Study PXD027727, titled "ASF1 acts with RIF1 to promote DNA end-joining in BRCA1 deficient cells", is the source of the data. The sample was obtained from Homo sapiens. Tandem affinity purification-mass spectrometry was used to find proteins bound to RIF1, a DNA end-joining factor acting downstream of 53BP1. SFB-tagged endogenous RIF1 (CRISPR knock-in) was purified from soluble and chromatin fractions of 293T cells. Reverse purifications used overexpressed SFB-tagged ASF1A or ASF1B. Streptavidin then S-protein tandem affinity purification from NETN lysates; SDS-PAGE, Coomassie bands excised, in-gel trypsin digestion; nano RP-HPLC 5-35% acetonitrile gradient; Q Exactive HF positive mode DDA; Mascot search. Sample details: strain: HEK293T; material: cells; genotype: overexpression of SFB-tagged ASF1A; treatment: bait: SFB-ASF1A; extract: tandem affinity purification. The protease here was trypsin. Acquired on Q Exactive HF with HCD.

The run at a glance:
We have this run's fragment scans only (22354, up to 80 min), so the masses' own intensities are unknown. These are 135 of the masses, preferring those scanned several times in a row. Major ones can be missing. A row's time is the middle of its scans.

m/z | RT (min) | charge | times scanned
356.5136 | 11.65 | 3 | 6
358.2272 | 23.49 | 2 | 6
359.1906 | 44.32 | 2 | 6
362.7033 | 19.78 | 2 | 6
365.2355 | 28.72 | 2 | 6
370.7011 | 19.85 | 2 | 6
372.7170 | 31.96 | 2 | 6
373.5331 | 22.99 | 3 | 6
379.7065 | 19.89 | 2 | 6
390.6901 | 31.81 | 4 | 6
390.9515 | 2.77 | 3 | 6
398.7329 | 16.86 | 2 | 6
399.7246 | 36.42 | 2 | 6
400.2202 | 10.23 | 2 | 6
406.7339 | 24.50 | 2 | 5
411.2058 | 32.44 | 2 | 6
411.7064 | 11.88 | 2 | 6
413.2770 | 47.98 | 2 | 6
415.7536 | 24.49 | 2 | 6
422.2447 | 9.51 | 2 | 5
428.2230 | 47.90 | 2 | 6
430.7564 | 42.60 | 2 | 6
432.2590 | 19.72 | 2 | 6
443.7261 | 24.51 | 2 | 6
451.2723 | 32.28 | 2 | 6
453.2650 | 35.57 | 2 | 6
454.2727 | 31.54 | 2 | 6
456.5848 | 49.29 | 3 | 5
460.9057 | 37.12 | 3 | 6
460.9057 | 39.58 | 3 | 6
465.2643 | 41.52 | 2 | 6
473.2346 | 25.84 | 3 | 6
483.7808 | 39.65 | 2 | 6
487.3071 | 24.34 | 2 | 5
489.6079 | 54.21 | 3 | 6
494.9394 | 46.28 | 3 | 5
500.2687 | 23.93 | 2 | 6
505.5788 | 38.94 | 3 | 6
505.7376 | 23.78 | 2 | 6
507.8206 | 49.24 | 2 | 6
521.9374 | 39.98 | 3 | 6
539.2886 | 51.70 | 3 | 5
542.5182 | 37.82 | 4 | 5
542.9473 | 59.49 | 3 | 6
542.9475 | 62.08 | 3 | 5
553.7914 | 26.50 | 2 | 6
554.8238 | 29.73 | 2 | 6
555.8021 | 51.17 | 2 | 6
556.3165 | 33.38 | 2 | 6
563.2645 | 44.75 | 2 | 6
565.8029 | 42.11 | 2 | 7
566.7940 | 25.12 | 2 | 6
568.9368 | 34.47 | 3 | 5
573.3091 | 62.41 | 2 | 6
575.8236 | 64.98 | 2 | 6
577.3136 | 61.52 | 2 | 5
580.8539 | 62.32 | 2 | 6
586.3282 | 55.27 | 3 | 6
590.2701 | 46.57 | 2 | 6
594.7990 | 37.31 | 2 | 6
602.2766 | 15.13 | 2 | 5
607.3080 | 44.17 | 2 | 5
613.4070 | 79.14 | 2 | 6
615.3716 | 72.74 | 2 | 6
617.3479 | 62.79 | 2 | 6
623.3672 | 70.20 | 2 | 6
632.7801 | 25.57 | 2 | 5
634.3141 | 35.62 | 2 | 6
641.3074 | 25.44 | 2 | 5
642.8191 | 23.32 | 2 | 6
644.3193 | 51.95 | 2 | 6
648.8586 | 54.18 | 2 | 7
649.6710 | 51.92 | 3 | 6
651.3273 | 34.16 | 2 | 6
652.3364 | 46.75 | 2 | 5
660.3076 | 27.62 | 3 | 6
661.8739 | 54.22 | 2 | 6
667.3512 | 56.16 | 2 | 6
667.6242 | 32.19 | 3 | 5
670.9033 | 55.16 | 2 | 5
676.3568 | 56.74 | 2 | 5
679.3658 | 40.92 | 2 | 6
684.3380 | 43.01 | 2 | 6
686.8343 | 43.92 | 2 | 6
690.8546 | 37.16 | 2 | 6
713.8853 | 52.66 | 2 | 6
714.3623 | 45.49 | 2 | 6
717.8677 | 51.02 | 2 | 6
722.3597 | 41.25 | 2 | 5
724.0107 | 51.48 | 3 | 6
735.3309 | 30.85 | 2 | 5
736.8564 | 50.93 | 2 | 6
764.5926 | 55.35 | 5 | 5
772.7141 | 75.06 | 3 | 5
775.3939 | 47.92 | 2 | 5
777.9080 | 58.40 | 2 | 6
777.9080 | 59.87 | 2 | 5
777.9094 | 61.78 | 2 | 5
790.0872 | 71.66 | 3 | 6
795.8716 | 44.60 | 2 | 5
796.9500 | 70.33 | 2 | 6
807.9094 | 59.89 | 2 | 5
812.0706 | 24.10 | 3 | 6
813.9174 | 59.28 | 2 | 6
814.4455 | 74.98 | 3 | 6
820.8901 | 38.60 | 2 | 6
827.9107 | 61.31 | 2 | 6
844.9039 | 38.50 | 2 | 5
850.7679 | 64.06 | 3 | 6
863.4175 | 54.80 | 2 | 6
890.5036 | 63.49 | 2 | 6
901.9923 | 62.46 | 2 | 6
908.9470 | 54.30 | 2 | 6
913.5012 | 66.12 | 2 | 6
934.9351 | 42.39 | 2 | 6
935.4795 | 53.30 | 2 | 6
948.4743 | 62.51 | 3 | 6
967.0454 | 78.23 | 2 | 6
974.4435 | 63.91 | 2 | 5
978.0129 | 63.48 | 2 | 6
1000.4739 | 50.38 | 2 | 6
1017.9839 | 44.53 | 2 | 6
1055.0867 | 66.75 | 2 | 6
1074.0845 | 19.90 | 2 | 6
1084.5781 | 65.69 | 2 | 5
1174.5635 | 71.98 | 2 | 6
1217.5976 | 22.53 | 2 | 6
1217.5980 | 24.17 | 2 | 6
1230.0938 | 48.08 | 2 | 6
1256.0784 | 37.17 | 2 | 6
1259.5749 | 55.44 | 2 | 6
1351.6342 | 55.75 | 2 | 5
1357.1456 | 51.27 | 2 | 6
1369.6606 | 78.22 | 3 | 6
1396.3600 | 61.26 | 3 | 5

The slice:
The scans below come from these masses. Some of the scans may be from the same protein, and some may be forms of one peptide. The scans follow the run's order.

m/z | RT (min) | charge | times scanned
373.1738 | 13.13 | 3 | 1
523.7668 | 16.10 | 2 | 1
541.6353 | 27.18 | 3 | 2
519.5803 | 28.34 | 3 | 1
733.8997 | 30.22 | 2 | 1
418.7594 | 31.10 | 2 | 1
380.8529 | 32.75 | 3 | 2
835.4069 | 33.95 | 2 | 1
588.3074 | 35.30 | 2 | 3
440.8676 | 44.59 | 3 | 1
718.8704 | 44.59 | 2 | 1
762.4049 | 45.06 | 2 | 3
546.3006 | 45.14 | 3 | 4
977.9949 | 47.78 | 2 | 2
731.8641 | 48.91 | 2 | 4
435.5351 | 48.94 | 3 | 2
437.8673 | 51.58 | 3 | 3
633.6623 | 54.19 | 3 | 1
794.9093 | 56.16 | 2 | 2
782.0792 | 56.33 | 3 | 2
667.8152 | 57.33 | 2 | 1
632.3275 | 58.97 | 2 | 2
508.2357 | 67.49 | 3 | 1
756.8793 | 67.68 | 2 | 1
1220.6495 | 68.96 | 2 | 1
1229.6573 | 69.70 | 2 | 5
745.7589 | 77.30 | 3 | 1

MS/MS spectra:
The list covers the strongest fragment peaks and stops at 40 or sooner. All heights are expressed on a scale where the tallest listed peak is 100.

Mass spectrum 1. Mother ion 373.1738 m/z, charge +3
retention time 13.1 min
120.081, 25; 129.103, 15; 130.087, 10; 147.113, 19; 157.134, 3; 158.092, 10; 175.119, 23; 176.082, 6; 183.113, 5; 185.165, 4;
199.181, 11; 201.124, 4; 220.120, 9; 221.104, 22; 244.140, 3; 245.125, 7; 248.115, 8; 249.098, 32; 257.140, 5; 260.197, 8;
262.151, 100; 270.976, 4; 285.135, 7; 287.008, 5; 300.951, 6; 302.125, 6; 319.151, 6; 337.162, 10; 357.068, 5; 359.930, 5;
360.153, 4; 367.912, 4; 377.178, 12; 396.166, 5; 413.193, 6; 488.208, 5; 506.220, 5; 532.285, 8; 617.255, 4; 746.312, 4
Ions assigned: y1 +R at 175.119 | y2 +S at 262.151 | y3 +N[Deamidated] at 377.178 | y4 +E at 506.220 | b3 +AQH at 337.162 | y1-NH3 at 158.092 | y2-H2O at 244.140 | y2-NH3 at 245.125 | y3-NH3 at 360.153 | y4-H2O at 488.208 | y5-NH3 at 617.255 | b3-H2O at 319.151 | HF-CO internal at 257.140 | HF internal at 285.135 | QHF internal at 413.193 | imm. F at 120.081
First choice: AQHFQEN[Deamidated]SR (99%)
Protein: Propionyl-CoA carboxylase alpha chain, mitochondrial (PCCA, P05165)

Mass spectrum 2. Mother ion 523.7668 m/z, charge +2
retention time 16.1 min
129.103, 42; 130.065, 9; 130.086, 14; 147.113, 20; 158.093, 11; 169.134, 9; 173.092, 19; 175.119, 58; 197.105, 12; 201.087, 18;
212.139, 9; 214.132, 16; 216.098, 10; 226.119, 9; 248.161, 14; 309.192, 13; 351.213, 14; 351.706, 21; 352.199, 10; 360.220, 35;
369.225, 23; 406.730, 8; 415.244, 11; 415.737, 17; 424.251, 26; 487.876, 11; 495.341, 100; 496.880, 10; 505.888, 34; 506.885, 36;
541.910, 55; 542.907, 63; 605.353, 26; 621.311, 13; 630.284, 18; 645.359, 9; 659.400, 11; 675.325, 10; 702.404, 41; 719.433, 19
Ions assigned: y1 +R at 175.119 | b5 at 630.284 | y1-NH3 at 158.093
First choice: RTQDELER (45%); or RTQDEIER (45%)
The I/L forms fit the peaks equally well.
Protein: Meiosis regulator and mRNA stability factor 1 (MARF1, Q9Y4F3) (or a close relative)

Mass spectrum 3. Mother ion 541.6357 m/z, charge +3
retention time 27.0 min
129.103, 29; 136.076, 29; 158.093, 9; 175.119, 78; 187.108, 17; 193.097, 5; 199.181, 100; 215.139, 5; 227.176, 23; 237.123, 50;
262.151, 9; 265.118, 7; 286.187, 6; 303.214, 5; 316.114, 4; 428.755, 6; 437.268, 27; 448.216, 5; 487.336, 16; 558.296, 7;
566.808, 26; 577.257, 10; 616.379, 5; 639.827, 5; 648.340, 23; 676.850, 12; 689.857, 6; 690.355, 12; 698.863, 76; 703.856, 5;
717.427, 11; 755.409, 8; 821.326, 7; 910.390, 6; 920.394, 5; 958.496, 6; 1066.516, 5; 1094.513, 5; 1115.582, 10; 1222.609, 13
Ions assigned: y1 +R at 175.119 | y2 +K at 303.214 | y4 +AL at 487.336 | y5 +E at 616.379 | y6 +T at 717.427 | y7^2 +R at 437.268 | y10^2 +GSD at 566.808 | y11^2 +Y at 648.340 | y12^2 +T at 698.863 | y13^2 +I at 755.409 | b2 +LI at 227.176 | y1-NH3 at 158.093 | y2-NH3 at 286.187 | y7-NH3^2 at 428.755 | y10-NH3 at 1115.582 | y10-NH3^2 at 558.296 | y11-NH3^2 at 639.827 | y12-H2O^2 at 689.857 | y12-NH3^2 at 690.355 | a2 at 199.181 | IT internal at 215.139 | TY-CO internal at 237.123 | TY internal at 265.118 | imm. Y at 136.076
First choice: LITYGSDRTEALKR (99%)
Protein: Propionyl-CoA carboxylase alpha chain, mitochondrial (PCCA, P05165)

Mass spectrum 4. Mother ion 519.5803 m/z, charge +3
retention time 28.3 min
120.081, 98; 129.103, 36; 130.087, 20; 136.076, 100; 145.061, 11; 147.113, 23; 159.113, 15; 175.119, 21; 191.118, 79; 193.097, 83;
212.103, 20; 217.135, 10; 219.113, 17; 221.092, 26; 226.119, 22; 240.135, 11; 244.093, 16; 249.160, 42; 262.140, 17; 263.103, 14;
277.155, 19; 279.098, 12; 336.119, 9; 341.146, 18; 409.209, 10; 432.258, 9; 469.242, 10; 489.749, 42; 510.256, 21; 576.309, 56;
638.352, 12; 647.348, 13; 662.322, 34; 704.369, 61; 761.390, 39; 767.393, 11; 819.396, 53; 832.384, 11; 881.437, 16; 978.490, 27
Ions assigned: y1 +K at 147.113 | y2 +D at 262.140 | y3 +F at 409.209 | y4 +T at 510.256 | y5 +K at 638.352 | y6 +E at 767.393 | y7 +N at 881.437 | y8 +P at 978.490 | y8^2 at 489.749 | b2 +GS at 145.061 | y1-H2O at 129.103 | y1-NH3 at 130.087 | b3-H2O at 226.119 | GYD internal at 336.119 | PNE internal at 341.146 | PNEK internal at 469.242 | imm. F at 120.081 | imm. Y at 136.076
First choice: GSVGYDPNEKTFDK (99%)
Protein: Propionyl-CoA carboxylase alpha chain, mitochondrial (PCCA, P05165)

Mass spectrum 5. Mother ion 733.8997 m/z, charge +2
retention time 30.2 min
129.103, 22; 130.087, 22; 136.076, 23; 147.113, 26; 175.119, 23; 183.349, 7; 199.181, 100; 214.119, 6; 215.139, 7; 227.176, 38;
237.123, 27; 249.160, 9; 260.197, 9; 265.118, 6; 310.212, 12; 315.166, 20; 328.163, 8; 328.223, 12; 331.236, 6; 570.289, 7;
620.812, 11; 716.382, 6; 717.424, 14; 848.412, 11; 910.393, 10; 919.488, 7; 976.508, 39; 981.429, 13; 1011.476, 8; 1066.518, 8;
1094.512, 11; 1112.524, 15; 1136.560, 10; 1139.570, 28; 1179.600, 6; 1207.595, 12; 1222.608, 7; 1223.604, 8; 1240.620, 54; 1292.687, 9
Relative to scan 3, the neutral mass is about 156.10 Da lighter. The peaks in common include scan 3's b2. Moved by the same mass, divided by the ion's charge: that scan's y2 to 147.113 (y1 here), y4 to 331.236 (y3 here), y11^2 to 570.289 (y10^2 here), y12^2 to 620.812 (y11^2 here).
Ions assigned: y1 +K at 147.113 | y2 +L at 260.197 | y3 +A at 331.236 | y6 +RTE at 717.424 | y8 +SD at 919.488 | y9 +G at 976.508 | y10 +Y at 1139.570 | y10^2 at 570.289 | y11 +T at 1240.620 | y11^2 at 620.812 | b2 +LI at 227.176 | b3 +T at 328.223 | b10 at 1136.560 | b11 +A at 1207.595 | y1-H2O at 129.103 | y1-NH3 at 130.087 | y11-H2O at 1222.608 | b3-H2O at 310.212 | a2 at 199.181 | a11 at 1179.600 | IT internal at 215.139 | TY-CO internal at 237.123 | TY internal at 265.118 | imm. Y at 136.076 | y11-H2O+i at 1223.604
First choice: LITYGSDRTEALK (99%)
Protein: Propionyl-CoA carboxylase alpha chain, mitochondrial (PCCA, P05165)

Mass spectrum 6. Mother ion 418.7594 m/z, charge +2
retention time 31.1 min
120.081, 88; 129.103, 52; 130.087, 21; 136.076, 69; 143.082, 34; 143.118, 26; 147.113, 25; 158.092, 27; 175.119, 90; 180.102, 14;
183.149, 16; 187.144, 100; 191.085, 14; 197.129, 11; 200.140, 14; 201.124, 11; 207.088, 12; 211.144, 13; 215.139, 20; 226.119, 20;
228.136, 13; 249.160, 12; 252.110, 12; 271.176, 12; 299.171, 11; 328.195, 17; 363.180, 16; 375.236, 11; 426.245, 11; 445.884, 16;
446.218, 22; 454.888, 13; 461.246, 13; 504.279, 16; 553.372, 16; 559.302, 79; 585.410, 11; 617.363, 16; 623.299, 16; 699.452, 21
Ions assigned: y1 +R at 175.119 | y5 at 585.410 | y6 +N at 699.452 | b2 +HN at 252.110 | y1-NH3 at 158.092 | y2-NH3 at 271.176
First choice: HNIALLR (95%)
Protein: Propionyl-CoA carboxylase alpha chain, mitochondrial (PCCA, P05165)

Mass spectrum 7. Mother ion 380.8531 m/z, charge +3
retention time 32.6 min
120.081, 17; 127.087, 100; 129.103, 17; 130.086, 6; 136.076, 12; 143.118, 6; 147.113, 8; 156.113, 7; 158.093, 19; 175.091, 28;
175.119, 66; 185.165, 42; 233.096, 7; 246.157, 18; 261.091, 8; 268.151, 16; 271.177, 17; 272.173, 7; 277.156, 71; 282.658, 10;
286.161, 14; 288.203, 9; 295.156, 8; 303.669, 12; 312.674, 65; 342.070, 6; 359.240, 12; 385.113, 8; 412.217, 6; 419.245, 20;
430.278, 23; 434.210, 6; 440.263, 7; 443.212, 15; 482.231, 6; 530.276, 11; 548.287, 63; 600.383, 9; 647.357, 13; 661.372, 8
Ions assigned: y1 +R at 175.119 | y2 +A at 246.157 | y3 +L at 359.240 | y4 +A at 430.278 | y6 +AV at 600.383 | y1-NH3 at 158.093 | a2 at 175.091 | MGE[Cation:Al] internal at 342.070
First choice: AMGEQAVALAR with an aluminium ion in place of three protons (+23.958 Da); the site is not settled (90%)
Protein: Propionyl-CoA carboxylase alpha chain, mitochondrial (PCCA, P05165)

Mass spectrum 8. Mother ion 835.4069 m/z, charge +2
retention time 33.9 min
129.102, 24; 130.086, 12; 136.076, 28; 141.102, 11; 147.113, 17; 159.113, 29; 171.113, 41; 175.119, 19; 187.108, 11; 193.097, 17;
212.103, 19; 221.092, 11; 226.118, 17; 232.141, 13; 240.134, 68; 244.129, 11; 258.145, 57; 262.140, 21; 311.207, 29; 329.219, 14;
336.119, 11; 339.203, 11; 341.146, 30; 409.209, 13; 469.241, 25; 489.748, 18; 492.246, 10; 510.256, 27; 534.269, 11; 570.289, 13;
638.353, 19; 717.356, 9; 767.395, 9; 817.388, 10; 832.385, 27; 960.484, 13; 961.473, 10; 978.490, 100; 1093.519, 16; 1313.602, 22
Relative to scan 4, this peptide measures about 113.08 Da heavier. Recurring here: that scan's y1, y2, y3, y4, y5, y6, y8 and y8^2. Moved by the same mass: scan 4's b2 to 258.145 (b3 here).
Ions assigned: y1 +K at 147.113 | y2 +D at 262.140 | y3 +F at 409.209 | y4 +T at 510.256 | y5 +K at 638.353 | y6 +E at 767.395 | y8 +PN at 978.490 | y8^2 at 489.748 | y9 +D at 1093.519 | y11 +GY at 1313.602 | b2 +LG at 171.113 | b3 +S at 258.145 | y1-H2O at 129.102 | y1-NH3 at 130.086 | y2-H2O at 244.129 | y4-H2O at 492.246 | y8-H2O at 960.484 | b3-H2O at 240.134 | b4-H2O at 339.203 | SV-CO internal at 159.113 | SV internal at 187.108 | GY-CO internal at 193.097 | PN internal at 212.103 | GY internal at 221.092 | GYD internal at 336.119 | PNE internal at 341.146 | PNEK internal at 469.241 | PNEKT internal at 570.289 | PNEKTF internal at 717.356 | imm. Y at 136.076
First choice: LGSVGYDPNEKTFDK (99%)
Protein: Propionyl-CoA carboxylase alpha chain, mitochondrial (PCCA, P05165)

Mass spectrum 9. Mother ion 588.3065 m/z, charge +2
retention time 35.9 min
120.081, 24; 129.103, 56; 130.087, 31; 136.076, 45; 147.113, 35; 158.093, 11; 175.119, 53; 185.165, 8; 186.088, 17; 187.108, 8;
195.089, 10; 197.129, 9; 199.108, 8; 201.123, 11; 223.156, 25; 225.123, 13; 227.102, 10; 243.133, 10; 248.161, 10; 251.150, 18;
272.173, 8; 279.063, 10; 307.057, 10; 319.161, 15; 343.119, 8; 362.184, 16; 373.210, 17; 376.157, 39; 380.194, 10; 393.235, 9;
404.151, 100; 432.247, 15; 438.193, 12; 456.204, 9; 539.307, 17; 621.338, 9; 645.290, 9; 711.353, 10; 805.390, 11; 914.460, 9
Ions assigned: y1 +K at 147.113 | y3 +GD at 319.161 | y4 +L at 432.247 | b2 +HI at 251.150 | b3 +E[Cation:Al] at 404.151 | b5 +IQ at 645.290 | b8 +VLG at 914.460 | y1-H2O at 129.103 | y1-NH3 at 130.087 | a2 at 223.156 | a3 at 376.157
First choice: HIEIQVLGDK, carrying an aluminium ion in place of three protons (+23.958 Da) at an undetermined site (90%)
Protein: Propionyl-CoA carboxylase alpha chain, mitochondrial (PCCA, P05165)

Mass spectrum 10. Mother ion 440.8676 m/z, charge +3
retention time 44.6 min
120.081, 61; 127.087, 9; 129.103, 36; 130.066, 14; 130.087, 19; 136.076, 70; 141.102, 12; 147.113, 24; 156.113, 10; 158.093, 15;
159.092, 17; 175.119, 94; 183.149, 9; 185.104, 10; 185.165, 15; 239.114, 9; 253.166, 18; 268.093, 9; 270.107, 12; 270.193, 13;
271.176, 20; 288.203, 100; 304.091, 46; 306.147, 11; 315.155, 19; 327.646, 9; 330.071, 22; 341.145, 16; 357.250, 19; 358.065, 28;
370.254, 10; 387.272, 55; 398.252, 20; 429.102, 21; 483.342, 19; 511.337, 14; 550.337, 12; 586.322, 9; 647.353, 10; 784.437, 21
Ions assigned: y1 +R at 175.119 | y2 +I at 288.203 | y3 +V at 387.272 | y4 +Y at 550.337 | b3 +M[Oxidation]AD[Cation:Al] at 358.065 | b4 +A at 429.102 | y1-NH3 at 158.093 | y2-H2O at 270.193 | y2-NH3 at 271.176 | y5-NH3 at 647.353 | a3 at 330.071 | imm. Y at 136.076
First choice: M[Oxidation]ADALDNYVIR with an aluminium ion in place of three protons (+23.958 Da) (unlocalised) (90%)
Protein: Propionyl-CoA carboxylase alpha chain, mitochondrial (PCCA, P05165)

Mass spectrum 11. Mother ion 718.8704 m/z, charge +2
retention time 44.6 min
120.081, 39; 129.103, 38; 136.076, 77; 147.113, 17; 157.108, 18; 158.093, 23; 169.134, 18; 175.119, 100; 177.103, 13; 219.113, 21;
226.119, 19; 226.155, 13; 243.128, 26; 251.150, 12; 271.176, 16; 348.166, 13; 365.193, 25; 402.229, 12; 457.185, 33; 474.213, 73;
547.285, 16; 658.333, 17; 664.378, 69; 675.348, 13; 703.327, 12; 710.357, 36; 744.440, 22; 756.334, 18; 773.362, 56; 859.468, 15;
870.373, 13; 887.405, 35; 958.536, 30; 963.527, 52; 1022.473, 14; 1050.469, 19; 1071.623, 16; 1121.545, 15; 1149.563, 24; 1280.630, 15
Ions assigned: y1 +R at 175.119 | y5 at 664.378 | y8 +ALD at 963.527 | y11 +MAD at 1280.630 | b4 at 474.213 | b6 +AL at 658.333 | b7 +D at 773.362 | b8 +N at 887.405 | b9 +Y at 1050.469 | y1-H2O at 157.108 | y1-NH3 at 158.093 | y2-NH3 at 271.176 | b4-NH3 at 457.185 | b7-NH3 at 756.334 | b8-NH3 at 870.373 | a9 at 1022.473 | precursor-NH3^2 at 710.357 | imm. Y at 136.076
First choice: RMADALDNYVIR (99%)
Protein: Propionyl-CoA carboxylase alpha chain, mitochondrial (PCCA, P05165)
Likely also present: LNHLVDSLQQLR [z=2] - b3 at 365.193 | y6 at 744.440 | y7 at 859.468 | y8 at 958.536 | y9 at 1071.623

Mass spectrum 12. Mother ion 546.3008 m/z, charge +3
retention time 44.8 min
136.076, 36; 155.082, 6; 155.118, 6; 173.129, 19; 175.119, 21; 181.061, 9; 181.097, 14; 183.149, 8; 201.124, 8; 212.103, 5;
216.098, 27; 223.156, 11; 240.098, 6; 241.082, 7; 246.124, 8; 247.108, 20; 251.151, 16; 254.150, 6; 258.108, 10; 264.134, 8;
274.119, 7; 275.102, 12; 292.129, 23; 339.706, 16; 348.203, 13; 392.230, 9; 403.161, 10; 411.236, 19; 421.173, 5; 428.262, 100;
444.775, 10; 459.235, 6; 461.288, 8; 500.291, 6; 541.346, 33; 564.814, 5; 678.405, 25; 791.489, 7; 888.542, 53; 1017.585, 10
Ions assigned: y1 +R at 175.119 | y4 +PGV at 428.262 | y5 +L at 541.346 | y6 +H at 678.405 | y6^2 at 339.706 | y7 +L at 791.489 | y8 +P at 888.542 | y8^2 at 444.775 | y9 +E at 1017.585 | b2 +LS at 201.124 | y4-NH3 at 411.236 | y9-H2O^2 at 500.291 | y10-NH3^2 at 564.814 | a2 at 173.129 | PG internal at 155.082 | SQ internal at 216.098 | LH-CO internal at 223.156 | QE-H2O internal at 240.098 | LH internal at 251.151 | PGV internal at 254.150 | QE internal at 258.108 | QY-CO internal at 264.134 | QY internal at 292.129 | PLH internal at 348.203 | YQE-H2O internal at 403.161 | YQE internal at 421.173 | PLHL internal at 461.288 | imm. Y at 136.076
First choice: LSQYQEPLHLPGVR (99%)
Protein: Propionyl-CoA carboxylase alpha chain, mitochondrial (PCCA, P05165)

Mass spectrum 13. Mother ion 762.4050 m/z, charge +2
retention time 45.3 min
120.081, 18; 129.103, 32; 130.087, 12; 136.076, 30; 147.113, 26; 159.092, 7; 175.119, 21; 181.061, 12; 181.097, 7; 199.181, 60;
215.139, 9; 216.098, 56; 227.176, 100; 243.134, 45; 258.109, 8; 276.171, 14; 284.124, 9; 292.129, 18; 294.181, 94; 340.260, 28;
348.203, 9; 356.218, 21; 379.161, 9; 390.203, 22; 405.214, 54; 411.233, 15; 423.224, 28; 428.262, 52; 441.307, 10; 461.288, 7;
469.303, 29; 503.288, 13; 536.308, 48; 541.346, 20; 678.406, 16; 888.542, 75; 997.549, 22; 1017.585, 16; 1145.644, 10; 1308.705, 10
Compared with scan 12, this peptide measures about 113.09 Da lighter. The peaks in common include scan 12's y1, y4, y5, y6, y8 and y9.
Ions assigned: y1 +R at 175.119 | y4 +PGV at 428.262 | y5 +L at 541.346 | y6 +H at 678.406 | y8 +PL at 888.542 | y9 +E at 1017.585 | y10 +Q at 1145.644 | y11 +Y at 1308.705 | b2 +SQ at 216.098 | b3 +Y at 379.161 | y4-NH3 at 411.233 | PLH internal at 348.203 | PLHL internal at 461.288 | imm. Y at 136.076
First choice: SQYQEPLHLPGVR (99%)
Protein: Propionyl-CoA carboxylase alpha chain, mitochondrial (PCCA, P05165)

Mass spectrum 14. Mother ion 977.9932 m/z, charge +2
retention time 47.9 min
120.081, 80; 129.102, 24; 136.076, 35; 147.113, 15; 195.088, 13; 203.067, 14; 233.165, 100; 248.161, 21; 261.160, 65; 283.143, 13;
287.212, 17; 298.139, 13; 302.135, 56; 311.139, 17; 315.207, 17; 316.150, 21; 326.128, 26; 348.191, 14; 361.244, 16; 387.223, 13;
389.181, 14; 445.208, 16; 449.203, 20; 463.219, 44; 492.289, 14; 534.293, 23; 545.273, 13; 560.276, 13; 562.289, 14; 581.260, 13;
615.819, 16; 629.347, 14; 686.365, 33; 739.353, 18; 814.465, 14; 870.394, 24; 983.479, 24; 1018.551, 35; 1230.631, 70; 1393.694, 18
Ions assigned: y1 +K at 147.113 | y2 +T at 248.161 | y3 +L at 361.244 | y4 +M at 492.289 | y5 +H at 629.347 | y6 +G at 686.365 | y7 +K at 814.465 | y9 +GF at 1018.551 | y11 +PD at 1230.631 | y11^2 at 615.819 | y12 +Y at 1393.694 | b2 +FL at 261.160 | b3 +S at 348.191 | b4 +D at 463.219 | b5 +V at 562.289 | y1-H2O at 129.102 | b4-H2O at 445.208 | a2 at 233.165 | a5 at 534.293 | GH internal at 195.088 | SD internal at 203.067 | LSD-H2O internal at 298.139 | SDV internal at 302.135 | LSD internal at 316.150 | GHM internal at 326.128 | PDGFK internal at 545.273 | imm. F at 120.081 | imm. Y at 136.076
First choice: FLSDVYPDGFKGHMLTK (99%)
Protein: Propionyl-CoA carboxylase alpha chain, mitochondrial (PCCA, P05165)

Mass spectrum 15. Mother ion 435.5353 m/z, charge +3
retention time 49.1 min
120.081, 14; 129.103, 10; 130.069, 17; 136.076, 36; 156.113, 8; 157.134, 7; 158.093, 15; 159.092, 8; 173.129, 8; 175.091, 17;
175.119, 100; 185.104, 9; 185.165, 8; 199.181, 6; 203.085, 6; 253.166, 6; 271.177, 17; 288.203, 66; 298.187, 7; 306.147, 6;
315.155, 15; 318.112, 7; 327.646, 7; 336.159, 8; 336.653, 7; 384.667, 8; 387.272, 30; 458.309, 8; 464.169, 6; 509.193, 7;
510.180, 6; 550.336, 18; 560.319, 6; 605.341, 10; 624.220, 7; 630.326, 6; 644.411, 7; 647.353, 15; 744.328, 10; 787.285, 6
Compared with scan 10, the neutral mass is about 16.00 Da lighter. The peaks in common include scan 10's y1, y2, y3 and y4.
Ions assigned: y1 +R at 175.119 | y2 +I at 288.203 | y3 +V at 387.272 | y4 +Y at 550.336 | b2 +MA at 203.085 | y1-NH3 at 158.093 | y2-NH3 at 271.177 | y5-NH3 at 647.353 | a2 at 175.091 | imm. Y at 136.076
First choice: MADALDNYVIR plus an aluminium ion in place of three protons (+23.958 Da), site not determined (90%)
Protein: Propionyl-CoA carboxylase alpha chain, mitochondrial (PCCA, P05165)

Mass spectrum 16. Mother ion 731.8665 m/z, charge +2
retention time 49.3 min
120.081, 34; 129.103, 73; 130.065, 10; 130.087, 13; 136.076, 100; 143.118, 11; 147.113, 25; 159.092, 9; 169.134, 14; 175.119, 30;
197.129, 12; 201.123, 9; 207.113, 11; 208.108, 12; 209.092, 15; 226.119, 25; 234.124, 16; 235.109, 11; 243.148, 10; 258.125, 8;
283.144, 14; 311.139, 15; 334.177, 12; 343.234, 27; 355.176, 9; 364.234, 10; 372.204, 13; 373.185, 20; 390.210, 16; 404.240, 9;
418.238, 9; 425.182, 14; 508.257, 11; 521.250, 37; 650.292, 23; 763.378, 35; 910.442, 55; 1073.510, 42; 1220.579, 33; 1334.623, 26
Ions assigned: y1 +R at 175.119 | y4 +MNT at 521.250 | y5 +E at 650.292 | y6 +L at 763.378 | y7 +F at 910.442 | y9 +FY at 1220.579 | y10 +N at 1334.623 | b2 +KN at 243.148 | b3 +F at 390.210 | b8 at 1073.510 | b2-NH3 at 226.119 | b3-H2O at 372.204 | b3-NH3 at 373.185 | FY-CO internal at 283.144 | FY internal at 311.139 | NFY internal at 425.182 | imm. F at 120.081 | imm. Y at 136.076
First choice: KNFYFLEMNTR (99%)
Protein: Propionyl-CoA carboxylase alpha chain, mitochondrial (PCCA, P05165)

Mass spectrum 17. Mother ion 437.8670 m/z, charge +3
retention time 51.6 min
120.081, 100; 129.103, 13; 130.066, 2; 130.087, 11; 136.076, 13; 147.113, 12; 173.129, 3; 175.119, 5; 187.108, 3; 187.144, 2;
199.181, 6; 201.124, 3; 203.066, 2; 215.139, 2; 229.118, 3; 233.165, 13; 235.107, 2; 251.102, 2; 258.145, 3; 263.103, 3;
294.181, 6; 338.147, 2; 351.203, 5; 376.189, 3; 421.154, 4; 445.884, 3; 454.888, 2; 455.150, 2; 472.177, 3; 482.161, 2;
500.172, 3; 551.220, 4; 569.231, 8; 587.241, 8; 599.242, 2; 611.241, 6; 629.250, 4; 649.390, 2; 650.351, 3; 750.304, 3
Compared with scan 14, the neutral mass is about 643.39 Da lighter. The peaks in common include that scan's y1. Shifted by that mass: scan 14's y11 to 587.241 (y5 here), y12 to 750.304 (y6 here).
Ions assigned: y1 +K at 147.113 | y2 +F at 294.181 | y3 +G at 351.203 | y5 +PD[Cation:Al] at 587.241 | y6 +Y at 750.304 | y1-H2O at 129.103 | y1-NH3 at 130.087 | y4-H2O at 472.177 | y5-H2O at 569.231 | a2 at 233.165 | LS-CO internal at 173.129 | LS internal at 201.124 | SD internal at 203.066 | imm. F at 120.081 | imm. Y at 136.076
First choice: FLSDVYPDGFK with an aluminium ion in place of three protons (+23.958 Da); the site is not settled (90%)
Protein: Propionyl-CoA carboxylase alpha chain, mitochondrial (PCCA, P05165)

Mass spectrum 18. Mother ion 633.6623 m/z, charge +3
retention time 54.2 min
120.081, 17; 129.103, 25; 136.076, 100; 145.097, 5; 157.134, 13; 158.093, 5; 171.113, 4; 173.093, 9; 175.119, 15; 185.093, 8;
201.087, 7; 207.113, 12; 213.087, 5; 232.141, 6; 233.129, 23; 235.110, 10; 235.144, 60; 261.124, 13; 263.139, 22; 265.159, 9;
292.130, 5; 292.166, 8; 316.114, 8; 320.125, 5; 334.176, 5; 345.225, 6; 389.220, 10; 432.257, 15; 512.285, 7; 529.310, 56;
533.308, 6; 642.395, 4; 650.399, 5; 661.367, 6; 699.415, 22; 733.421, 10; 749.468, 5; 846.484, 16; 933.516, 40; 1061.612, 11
Ions assigned: y1 +R at 175.119 | y2 +G at 232.141 | y3 +I at 345.225 | y4 +S at 432.257 | y5 +P at 529.310 | y5^2 at 265.159 | y6 +L at 642.395 | y7 +G at 699.415 | y8 +F at 846.484 | y9 +S at 933.516 | y10 +K at 1061.612 | y12^2 +PY at 661.367 | b2 +VY at 263.139 | b3 +A at 334.176 | y1-NH3 at 158.093 | y5-NH3 at 512.285 | a2 at 235.144 | GL internal at 171.113 | AE-CO internal at 173.093 | PS internal at 185.093 | AE internal at 201.087 | YA-CO internal at 207.113 | DP internal at 213.087 | PY-CO internal at 233.129 | YA internal at 235.110 | PY internal at 261.124 | SFG internal at 292.130 | YK internal at 292.166 | AED internal at 316.114 | PYK internal at 389.220 | imm. F at 120.081 | imm. Y at 136.076
First choice: VYAEDPYKSFGLPSIGR (99%)
Protein: Propionyl-CoA carboxylase alpha chain, mitochondrial (PCCA, P05165)

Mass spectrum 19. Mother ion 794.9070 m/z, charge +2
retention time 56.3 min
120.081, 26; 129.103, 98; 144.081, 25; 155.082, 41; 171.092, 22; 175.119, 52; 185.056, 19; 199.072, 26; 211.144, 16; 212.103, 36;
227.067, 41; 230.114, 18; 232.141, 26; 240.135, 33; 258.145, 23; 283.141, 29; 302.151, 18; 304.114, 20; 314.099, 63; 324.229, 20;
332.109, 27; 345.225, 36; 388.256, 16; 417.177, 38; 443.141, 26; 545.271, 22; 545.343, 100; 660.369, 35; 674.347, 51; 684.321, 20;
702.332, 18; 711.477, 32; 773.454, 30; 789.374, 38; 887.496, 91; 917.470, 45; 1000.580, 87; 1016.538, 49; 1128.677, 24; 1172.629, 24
Ions assigned: y1 +R at 175.119 | y3 +AV at 345.225 | y6 +AEE at 674.347 | y7 +D at 789.374 | y8 +K at 917.470 | y9 +V at 1016.538 | y11 +GV at 1172.629 | b2 +PG at 155.082 | b3 +F at 302.151 | b4 +D at 417.177 | imm. F at 120.081
First choice: PGFDGVVKDAEEAVR (99%)
Protein: Propionyl-CoA carboxylase alpha chain, mitochondrial (PCCA, P05165)

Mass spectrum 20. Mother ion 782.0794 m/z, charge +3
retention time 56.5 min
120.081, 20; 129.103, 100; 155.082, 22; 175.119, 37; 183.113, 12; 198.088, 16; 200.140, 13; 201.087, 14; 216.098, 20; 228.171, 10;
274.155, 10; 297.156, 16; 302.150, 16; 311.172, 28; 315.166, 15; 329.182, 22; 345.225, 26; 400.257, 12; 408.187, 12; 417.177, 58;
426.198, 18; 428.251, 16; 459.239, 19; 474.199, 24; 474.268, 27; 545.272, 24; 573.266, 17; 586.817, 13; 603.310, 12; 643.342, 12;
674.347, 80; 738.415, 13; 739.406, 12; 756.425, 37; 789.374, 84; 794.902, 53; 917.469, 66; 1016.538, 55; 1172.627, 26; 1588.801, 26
Compared with scan 19, this peptide measures about 755.42 Da heavier. The peaks in common include scan 19's y1, y3, y6, y7, y8, y9 and y11.
Ions assigned: y1 +R at 175.119 | y3 +AV at 345.225 | y4 +E at 474.268 | y5 +E at 603.310 | y6 +A at 674.347 | y7 +D at 789.374 | y8 +K at 917.469 | y8^2 at 459.239 | y9 +V at 1016.538 | y11 +GV at 1172.627 | y11^2 at 586.817 | y15 at 1588.801 | y15^2 at 794.902 | b2 +KA at 200.140 | b3 +E at 329.182 | b4 +V at 428.251 | b6 +NT at 643.342 | b7 +I at 756.425 | b2-NH3 at 183.113 | b3-H2O at 311.172 | b7-H2O at 738.415 | b7-NH3 at 739.406 | a4 at 400.257 | PG internal at 155.082 | NT-H2O internal at 198.088 | AE internal at 201.087 | NT internal at 216.098 | VK internal at 228.171 | VNT-H2O internal at 297.156 | PGF internal at 302.150 | VNT internal at 315.166 | PGFD internal at 417.177 | PGFDG internal at 474.199 | PGFDGV internal at 573.266 | imm. F at 120.081
First choice: KAEVNTIPGFDGVVKDAEEAVR (99%)
Protein: Propionyl-CoA carboxylase alpha chain, mitochondrial (PCCA, P05165)

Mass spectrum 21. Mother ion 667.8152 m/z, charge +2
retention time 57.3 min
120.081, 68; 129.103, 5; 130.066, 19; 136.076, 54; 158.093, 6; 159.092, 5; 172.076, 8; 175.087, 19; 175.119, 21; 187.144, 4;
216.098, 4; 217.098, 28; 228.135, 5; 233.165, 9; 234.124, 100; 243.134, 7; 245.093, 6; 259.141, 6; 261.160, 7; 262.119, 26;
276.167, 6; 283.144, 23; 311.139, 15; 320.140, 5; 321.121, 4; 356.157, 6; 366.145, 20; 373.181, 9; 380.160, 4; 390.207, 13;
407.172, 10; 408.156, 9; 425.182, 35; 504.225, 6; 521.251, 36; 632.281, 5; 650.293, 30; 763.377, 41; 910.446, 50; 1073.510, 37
Compared with scan 16, this peptide measures about 128.10 Da lighter. Shared peaks include scan 16's y1, y4, y5, y6 and y7.
Ions assigned: y1 +R at 175.119 | y2 +T at 276.167 | y3 +N at 390.207 | y4 +M at 521.251 | y5 +E at 650.293 | y6 +L at 763.377 | y7 +F at 910.446 | y8 +Y at 1073.510 | b2 +NF at 262.119 | b3 +Y at 425.182 | y1-NH3 at 158.093 | y2-NH3 at 259.141 | y3-NH3 at 373.181 | y4-NH3 at 504.225 | y5-H2O at 632.281 | b2-NH3 at 245.093 | b3-H2O at 407.172 | b3-NH3 at 408.156 | a2 at 234.124 | NT internal at 216.098 | FL-CO internal at 233.165 | LE internal at 243.134 | FL internal at 261.160 | FY-CO internal at 283.144 | FY internal at 311.139 | imm. F at 120.081 | imm. Y at 136.076
First choice: NFYFLEMNTR (99%)
Protein: Propionyl-CoA carboxylase alpha chain, mitochondrial (PCCA, P05165)

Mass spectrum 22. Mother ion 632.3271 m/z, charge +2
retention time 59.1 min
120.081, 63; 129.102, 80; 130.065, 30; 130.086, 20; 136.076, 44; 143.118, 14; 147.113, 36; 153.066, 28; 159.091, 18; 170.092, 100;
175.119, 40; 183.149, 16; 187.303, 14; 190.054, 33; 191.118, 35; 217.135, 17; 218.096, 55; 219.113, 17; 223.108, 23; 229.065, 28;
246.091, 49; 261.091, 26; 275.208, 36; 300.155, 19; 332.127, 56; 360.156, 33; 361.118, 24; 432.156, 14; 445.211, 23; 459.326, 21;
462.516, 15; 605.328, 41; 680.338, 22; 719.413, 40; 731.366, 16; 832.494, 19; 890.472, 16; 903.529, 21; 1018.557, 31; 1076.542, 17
Ions assigned: y1 +K at 147.113 | y2 +K at 275.208 | y4 +AI at 459.326 | y6 +ME at 719.413 | y7 +I at 832.494 | y8 +A at 903.529 | y9 +D at 1018.557 | b2 +NM at 246.091 | b3 +D at 361.118 | b4 +A at 432.156 | y1-H2O at 129.102 | y1-NH3 at 130.086 | b2-NH3 at 229.065 | a2 at 218.096 | DAI internal at 300.155 | MEA internal at 332.127 | AIME internal at 445.211
First choice: NMDAIMEAIKK (99%)
Protein: Propionyl-CoA carboxylase alpha chain, mitochondrial (PCCA, P05165)

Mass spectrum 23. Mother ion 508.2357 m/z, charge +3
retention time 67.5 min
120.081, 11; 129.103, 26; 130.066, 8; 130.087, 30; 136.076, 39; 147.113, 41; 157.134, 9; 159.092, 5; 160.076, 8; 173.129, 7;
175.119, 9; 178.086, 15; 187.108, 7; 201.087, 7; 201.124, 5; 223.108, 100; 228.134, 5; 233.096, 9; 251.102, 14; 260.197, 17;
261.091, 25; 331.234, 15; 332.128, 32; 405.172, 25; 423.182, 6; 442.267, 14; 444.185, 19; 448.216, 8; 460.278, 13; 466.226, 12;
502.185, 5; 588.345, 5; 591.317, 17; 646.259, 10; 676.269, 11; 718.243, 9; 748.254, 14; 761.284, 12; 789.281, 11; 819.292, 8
Ions assigned: y1 +K at 147.113 | y2 +I at 260.197 | y3 +A at 331.234 | y4 +E at 460.278 | y5 +M at 591.317 | b2 +SY at 251.102 | b6 at 748.254 | b7 +A at 819.292 | y1-H2O at 129.103 | y1-NH3 at 130.087 | y4-H2O at 442.267 | a2 at 223.108 | EA internal at 201.087 | LN internal at 228.134 | ME-CO internal at 233.096 | ME internal at 261.091 | MEA internal at 332.128 | imm. Y at 136.076
First choice: SYLNMDAIMEAIK with an aluminium ion in place of three protons (+23.958 Da) (unlocalised) (90%)
Protein: Propionyl-CoA carboxylase alpha chain, mitochondrial (PCCA, P05165)

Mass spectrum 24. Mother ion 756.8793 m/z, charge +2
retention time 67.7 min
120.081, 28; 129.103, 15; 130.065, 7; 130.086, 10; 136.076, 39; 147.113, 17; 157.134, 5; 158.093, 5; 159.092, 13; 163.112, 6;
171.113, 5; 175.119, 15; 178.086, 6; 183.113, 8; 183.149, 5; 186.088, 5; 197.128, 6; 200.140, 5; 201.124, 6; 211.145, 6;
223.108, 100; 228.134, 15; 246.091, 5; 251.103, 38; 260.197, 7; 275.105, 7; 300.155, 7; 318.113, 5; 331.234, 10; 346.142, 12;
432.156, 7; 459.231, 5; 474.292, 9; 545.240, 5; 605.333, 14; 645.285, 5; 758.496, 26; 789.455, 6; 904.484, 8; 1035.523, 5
Compared with scan 23, the neutral mass is about 9.94 Da lighter. The peaks in common include scan 23's b2, y1, y2 and y3.
Ions assigned: y1 +K at 147.113 | y2 +I at 260.197 | y3 +A at 331.234 | y4 +E[Methyl] at 474.292 | y5 +M at 605.333 | y7 +AI at 789.455 | y8 +D at 904.484 | y9 +M at 1035.523 | b2 +SY at 251.103 | y1-H2O at 129.103 | y1-NH3 at 130.086 | a2 at 223.108 | LN-CO internal at 200.140 | LN internal at 228.134 | NM internal at 246.091 | ME[Methyl] internal at 275.105 | DAI internal at 300.155 | MDA internal at 318.113 | ME[Methyl]A internal at 346.142 | NMDA internal at 432.156 | AIME[Methyl] internal at 459.231 | imm. Y at 136.076
First choice: SYLNMDAIME[Methyl]AIK (90%)
Protein: Propionyl-CoA carboxylase alpha chain, mitochondrial (PCCA, P05165)

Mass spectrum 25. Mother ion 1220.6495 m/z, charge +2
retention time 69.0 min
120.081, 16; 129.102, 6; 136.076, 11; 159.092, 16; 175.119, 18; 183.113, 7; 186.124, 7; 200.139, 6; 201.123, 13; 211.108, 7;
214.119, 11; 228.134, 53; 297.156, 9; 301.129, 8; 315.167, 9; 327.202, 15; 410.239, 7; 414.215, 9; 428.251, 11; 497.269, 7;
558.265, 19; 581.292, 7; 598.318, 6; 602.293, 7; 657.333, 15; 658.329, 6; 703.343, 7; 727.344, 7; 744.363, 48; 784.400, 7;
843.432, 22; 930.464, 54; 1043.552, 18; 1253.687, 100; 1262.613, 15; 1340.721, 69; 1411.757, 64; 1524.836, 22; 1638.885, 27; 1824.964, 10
Ions assigned: y1 +R at 175.119 | y5 at 558.265 | y6 +V at 657.333 | y7 +S at 744.363 | y8 +V at 843.432 | y9 +S at 930.464 | y10 +L at 1043.552 | y12 +PL at 1253.687 | y13 +S at 1340.721 | y14 +A at 1411.757 | y15 +L at 1524.836 | y16 +N at 1638.885 | y17 +W at 1824.964 | b2 +LN at 228.134 | b3 +V at 327.202 | b4 +T at 428.251 | y7-NH3 at 727.344 | b2-NH3 at 211.108 | b4-H2O at 410.239 | b5-H2O at 497.269 | b6-H2O at 598.318 | b7-H2O at 784.400 | a2 at 200.139 | VT-H2O internal at 183.113 | NV-CO internal at 186.124 | VT internal at 201.123 | NV internal at 214.119 | NVT-H2O internal at 297.156 | WN internal at 301.129 | NVT internal at 315.167 | WNL internal at 414.215 | imm. W at 159.092
First choice: LNVTSTWNLASPLLSVSVD[Dehydrated]GTQR (60%); or LNVTSTWNLASPLLSVSVDGT[Dehydrated]QR (25%)
The doubt is over which residue is modified.
Protein: Propionyl-CoA carboxylase alpha chain, mitochondrial (PCCA, P05165)

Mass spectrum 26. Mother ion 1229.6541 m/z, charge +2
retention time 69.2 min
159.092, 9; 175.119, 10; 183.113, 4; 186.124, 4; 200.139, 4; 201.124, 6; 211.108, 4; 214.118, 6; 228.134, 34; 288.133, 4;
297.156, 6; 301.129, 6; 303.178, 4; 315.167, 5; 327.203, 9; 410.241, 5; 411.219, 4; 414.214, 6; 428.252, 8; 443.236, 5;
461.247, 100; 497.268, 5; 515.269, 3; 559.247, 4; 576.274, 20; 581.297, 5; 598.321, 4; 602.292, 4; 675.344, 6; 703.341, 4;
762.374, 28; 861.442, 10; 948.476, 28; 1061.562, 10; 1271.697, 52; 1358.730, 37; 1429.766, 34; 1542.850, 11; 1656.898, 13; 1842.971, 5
Ions assigned: y1 +R at 175.119 | y2 +Q at 303.178 | y4 +GT at 461.247 | y5 +D at 576.274 | y6 +V at 675.344 | y7 +S at 762.374 | y8 +V at 861.442 | y9 +S at 948.476 | y10 +L at 1061.562 | y12 +PL at 1271.697 | y13 +S at 1358.730 | y14 +A at 1429.766 | y15 +L at 1542.850 | y16 +N at 1656.898 | y17 +W at 1842.971 | b2 +LN at 228.134 | b3 +V at 327.203 | b4 +T at 428.252 | y4-H2O at 443.236 | y5-NH3 at 559.247 | b2-NH3 at 211.108 | b4-H2O at 410.241 | b5-H2O at 497.268 | b6-H2O at 598.321 | a2 at 200.139 | VT-H2O internal at 183.113 | NV-CO internal at 186.124 | VT internal at 201.124 | NV internal at 214.118 | TW internal at 288.133 | NVT-H2O internal at 297.156 | WN internal at 301.129 | NVT internal at 315.167 | WNL internal at 414.214 | imm. W at 159.092
First choice: LNVTSTWNLASPLLSVSVDGTQR (99%)
Protein: Propionyl-CoA carboxylase alpha chain, mitochondrial (PCCA, P05165)

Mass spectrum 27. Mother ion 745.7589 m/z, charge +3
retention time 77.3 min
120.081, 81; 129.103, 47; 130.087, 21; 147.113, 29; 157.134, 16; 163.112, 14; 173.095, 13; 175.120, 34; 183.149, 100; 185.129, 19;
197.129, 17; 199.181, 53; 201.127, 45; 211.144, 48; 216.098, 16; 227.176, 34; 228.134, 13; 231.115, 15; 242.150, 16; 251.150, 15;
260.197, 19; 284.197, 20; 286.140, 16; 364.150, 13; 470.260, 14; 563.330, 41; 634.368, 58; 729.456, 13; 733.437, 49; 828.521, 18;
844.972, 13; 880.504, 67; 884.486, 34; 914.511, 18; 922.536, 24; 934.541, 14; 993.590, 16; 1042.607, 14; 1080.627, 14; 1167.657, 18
Ions assigned: y1 +R at 175.120 | y4 +FQL at 563.330 | y5 +A at 634.368 | y6 +V at 733.437 | y7 +F at 880.504 | y8 +L at 993.590 | y9 +S at 1080.627 | y10 +S at 1167.657 | b3^2 +SEK at 173.095 | b8 at 884.486 | imm. F at 120.081
First choice: SEKNQLLAIASSLFVAFQLR (99%)
Protein: Propionyl-CoA carboxylase alpha chain, mitochondrial (PCCA, P05165)

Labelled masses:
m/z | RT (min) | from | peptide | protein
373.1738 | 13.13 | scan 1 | AQHFQEN[Deamidated]SR | PCCA
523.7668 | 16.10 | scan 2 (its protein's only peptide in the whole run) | RTQDELER (I or L uncertain) | MARF1 (or a close relative) (rests on one peptide)
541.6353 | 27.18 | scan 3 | LITYGSDRTEALKR | PCCA
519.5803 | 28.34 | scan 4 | GSVGYDPNEKTFDK | PCCA
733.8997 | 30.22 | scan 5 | LITYGSDRTEALK | PCCA
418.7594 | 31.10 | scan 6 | HNIALLR | PCCA
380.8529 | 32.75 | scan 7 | AMGEQAVALAR with an aluminium ion in place of three protons (+23.958 Da) (unlocalised) | PCCA
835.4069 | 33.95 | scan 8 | LGSVGYDPNEKTFDK | PCCA
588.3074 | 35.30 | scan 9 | HIEIQVLGDK + an aluminium ion in place of three protons (+23.958 Da) (site open) | PCCA
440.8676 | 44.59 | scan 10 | M[Oxidation]ADALDNYVIR + an aluminium ion in place of three protons (+23.958 Da) (site open) | PCCA
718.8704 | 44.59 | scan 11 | RMADALDNYVIR | PCCA
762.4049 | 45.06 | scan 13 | SQYQEPLHLPGVR | PCCA
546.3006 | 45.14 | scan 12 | LSQYQEPLHLPGVR | PCCA
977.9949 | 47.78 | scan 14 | FLSDVYPDGFKGHMLTK | PCCA
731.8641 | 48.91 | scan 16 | KNFYFLEMNTR | PCCA
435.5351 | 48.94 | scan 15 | MADALDNYVIR with an aluminium ion in place of three protons (+23.958 Da); the site is not settled | PCCA
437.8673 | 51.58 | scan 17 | FLSDVYPDGFK with an aluminium ion in place of three protons (+23.958 Da) (unlocalised) | PCCA
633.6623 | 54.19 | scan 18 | VYAEDPYKSFGLPSIGR | PCCA
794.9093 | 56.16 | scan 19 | PGFDGVVKDAEEAVR | PCCA
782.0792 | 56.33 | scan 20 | KAEVNTIPGFDGVVKDAEEAVR | PCCA
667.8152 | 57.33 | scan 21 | NFYFLEMNTR | PCCA
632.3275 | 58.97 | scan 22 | NMDAIMEAIKK | PCCA
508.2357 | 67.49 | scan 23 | SYLNMDAIMEAIK with an aluminium ion in place of three protons (+23.958 Da); the site is not settled | PCCA
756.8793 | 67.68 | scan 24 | SYLNMDAIME[Methyl]AIK | PCCA
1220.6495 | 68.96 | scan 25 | LNVTSTWNLASPLLSVSVD[Dehydrated]GTQR (site uncertain) | PCCA
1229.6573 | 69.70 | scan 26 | LNVTSTWNLASPLLSVSVDGTQR | PCCA
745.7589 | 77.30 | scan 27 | SEKNQLLAIASSLFVAFQLR | PCCA

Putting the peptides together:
- Scans 1, 3, 4, 5, 6, 7, 8, 9, 10, 11, 12, 13, 14, 15, 16, 17, 18, 19, 20, 21, 22, 23, 24, 25, 26 and 27: 23 peptides of Propionyl-CoA carboxylase alpha chain, mitochondrial (PCCA, P05165). These scans cover residues 51-65, 120-133, 186-207, 269-278, 315-325, 343-353, 400-430, 452-476, 480-486, 503-548 and 590-612 of its 728 residues.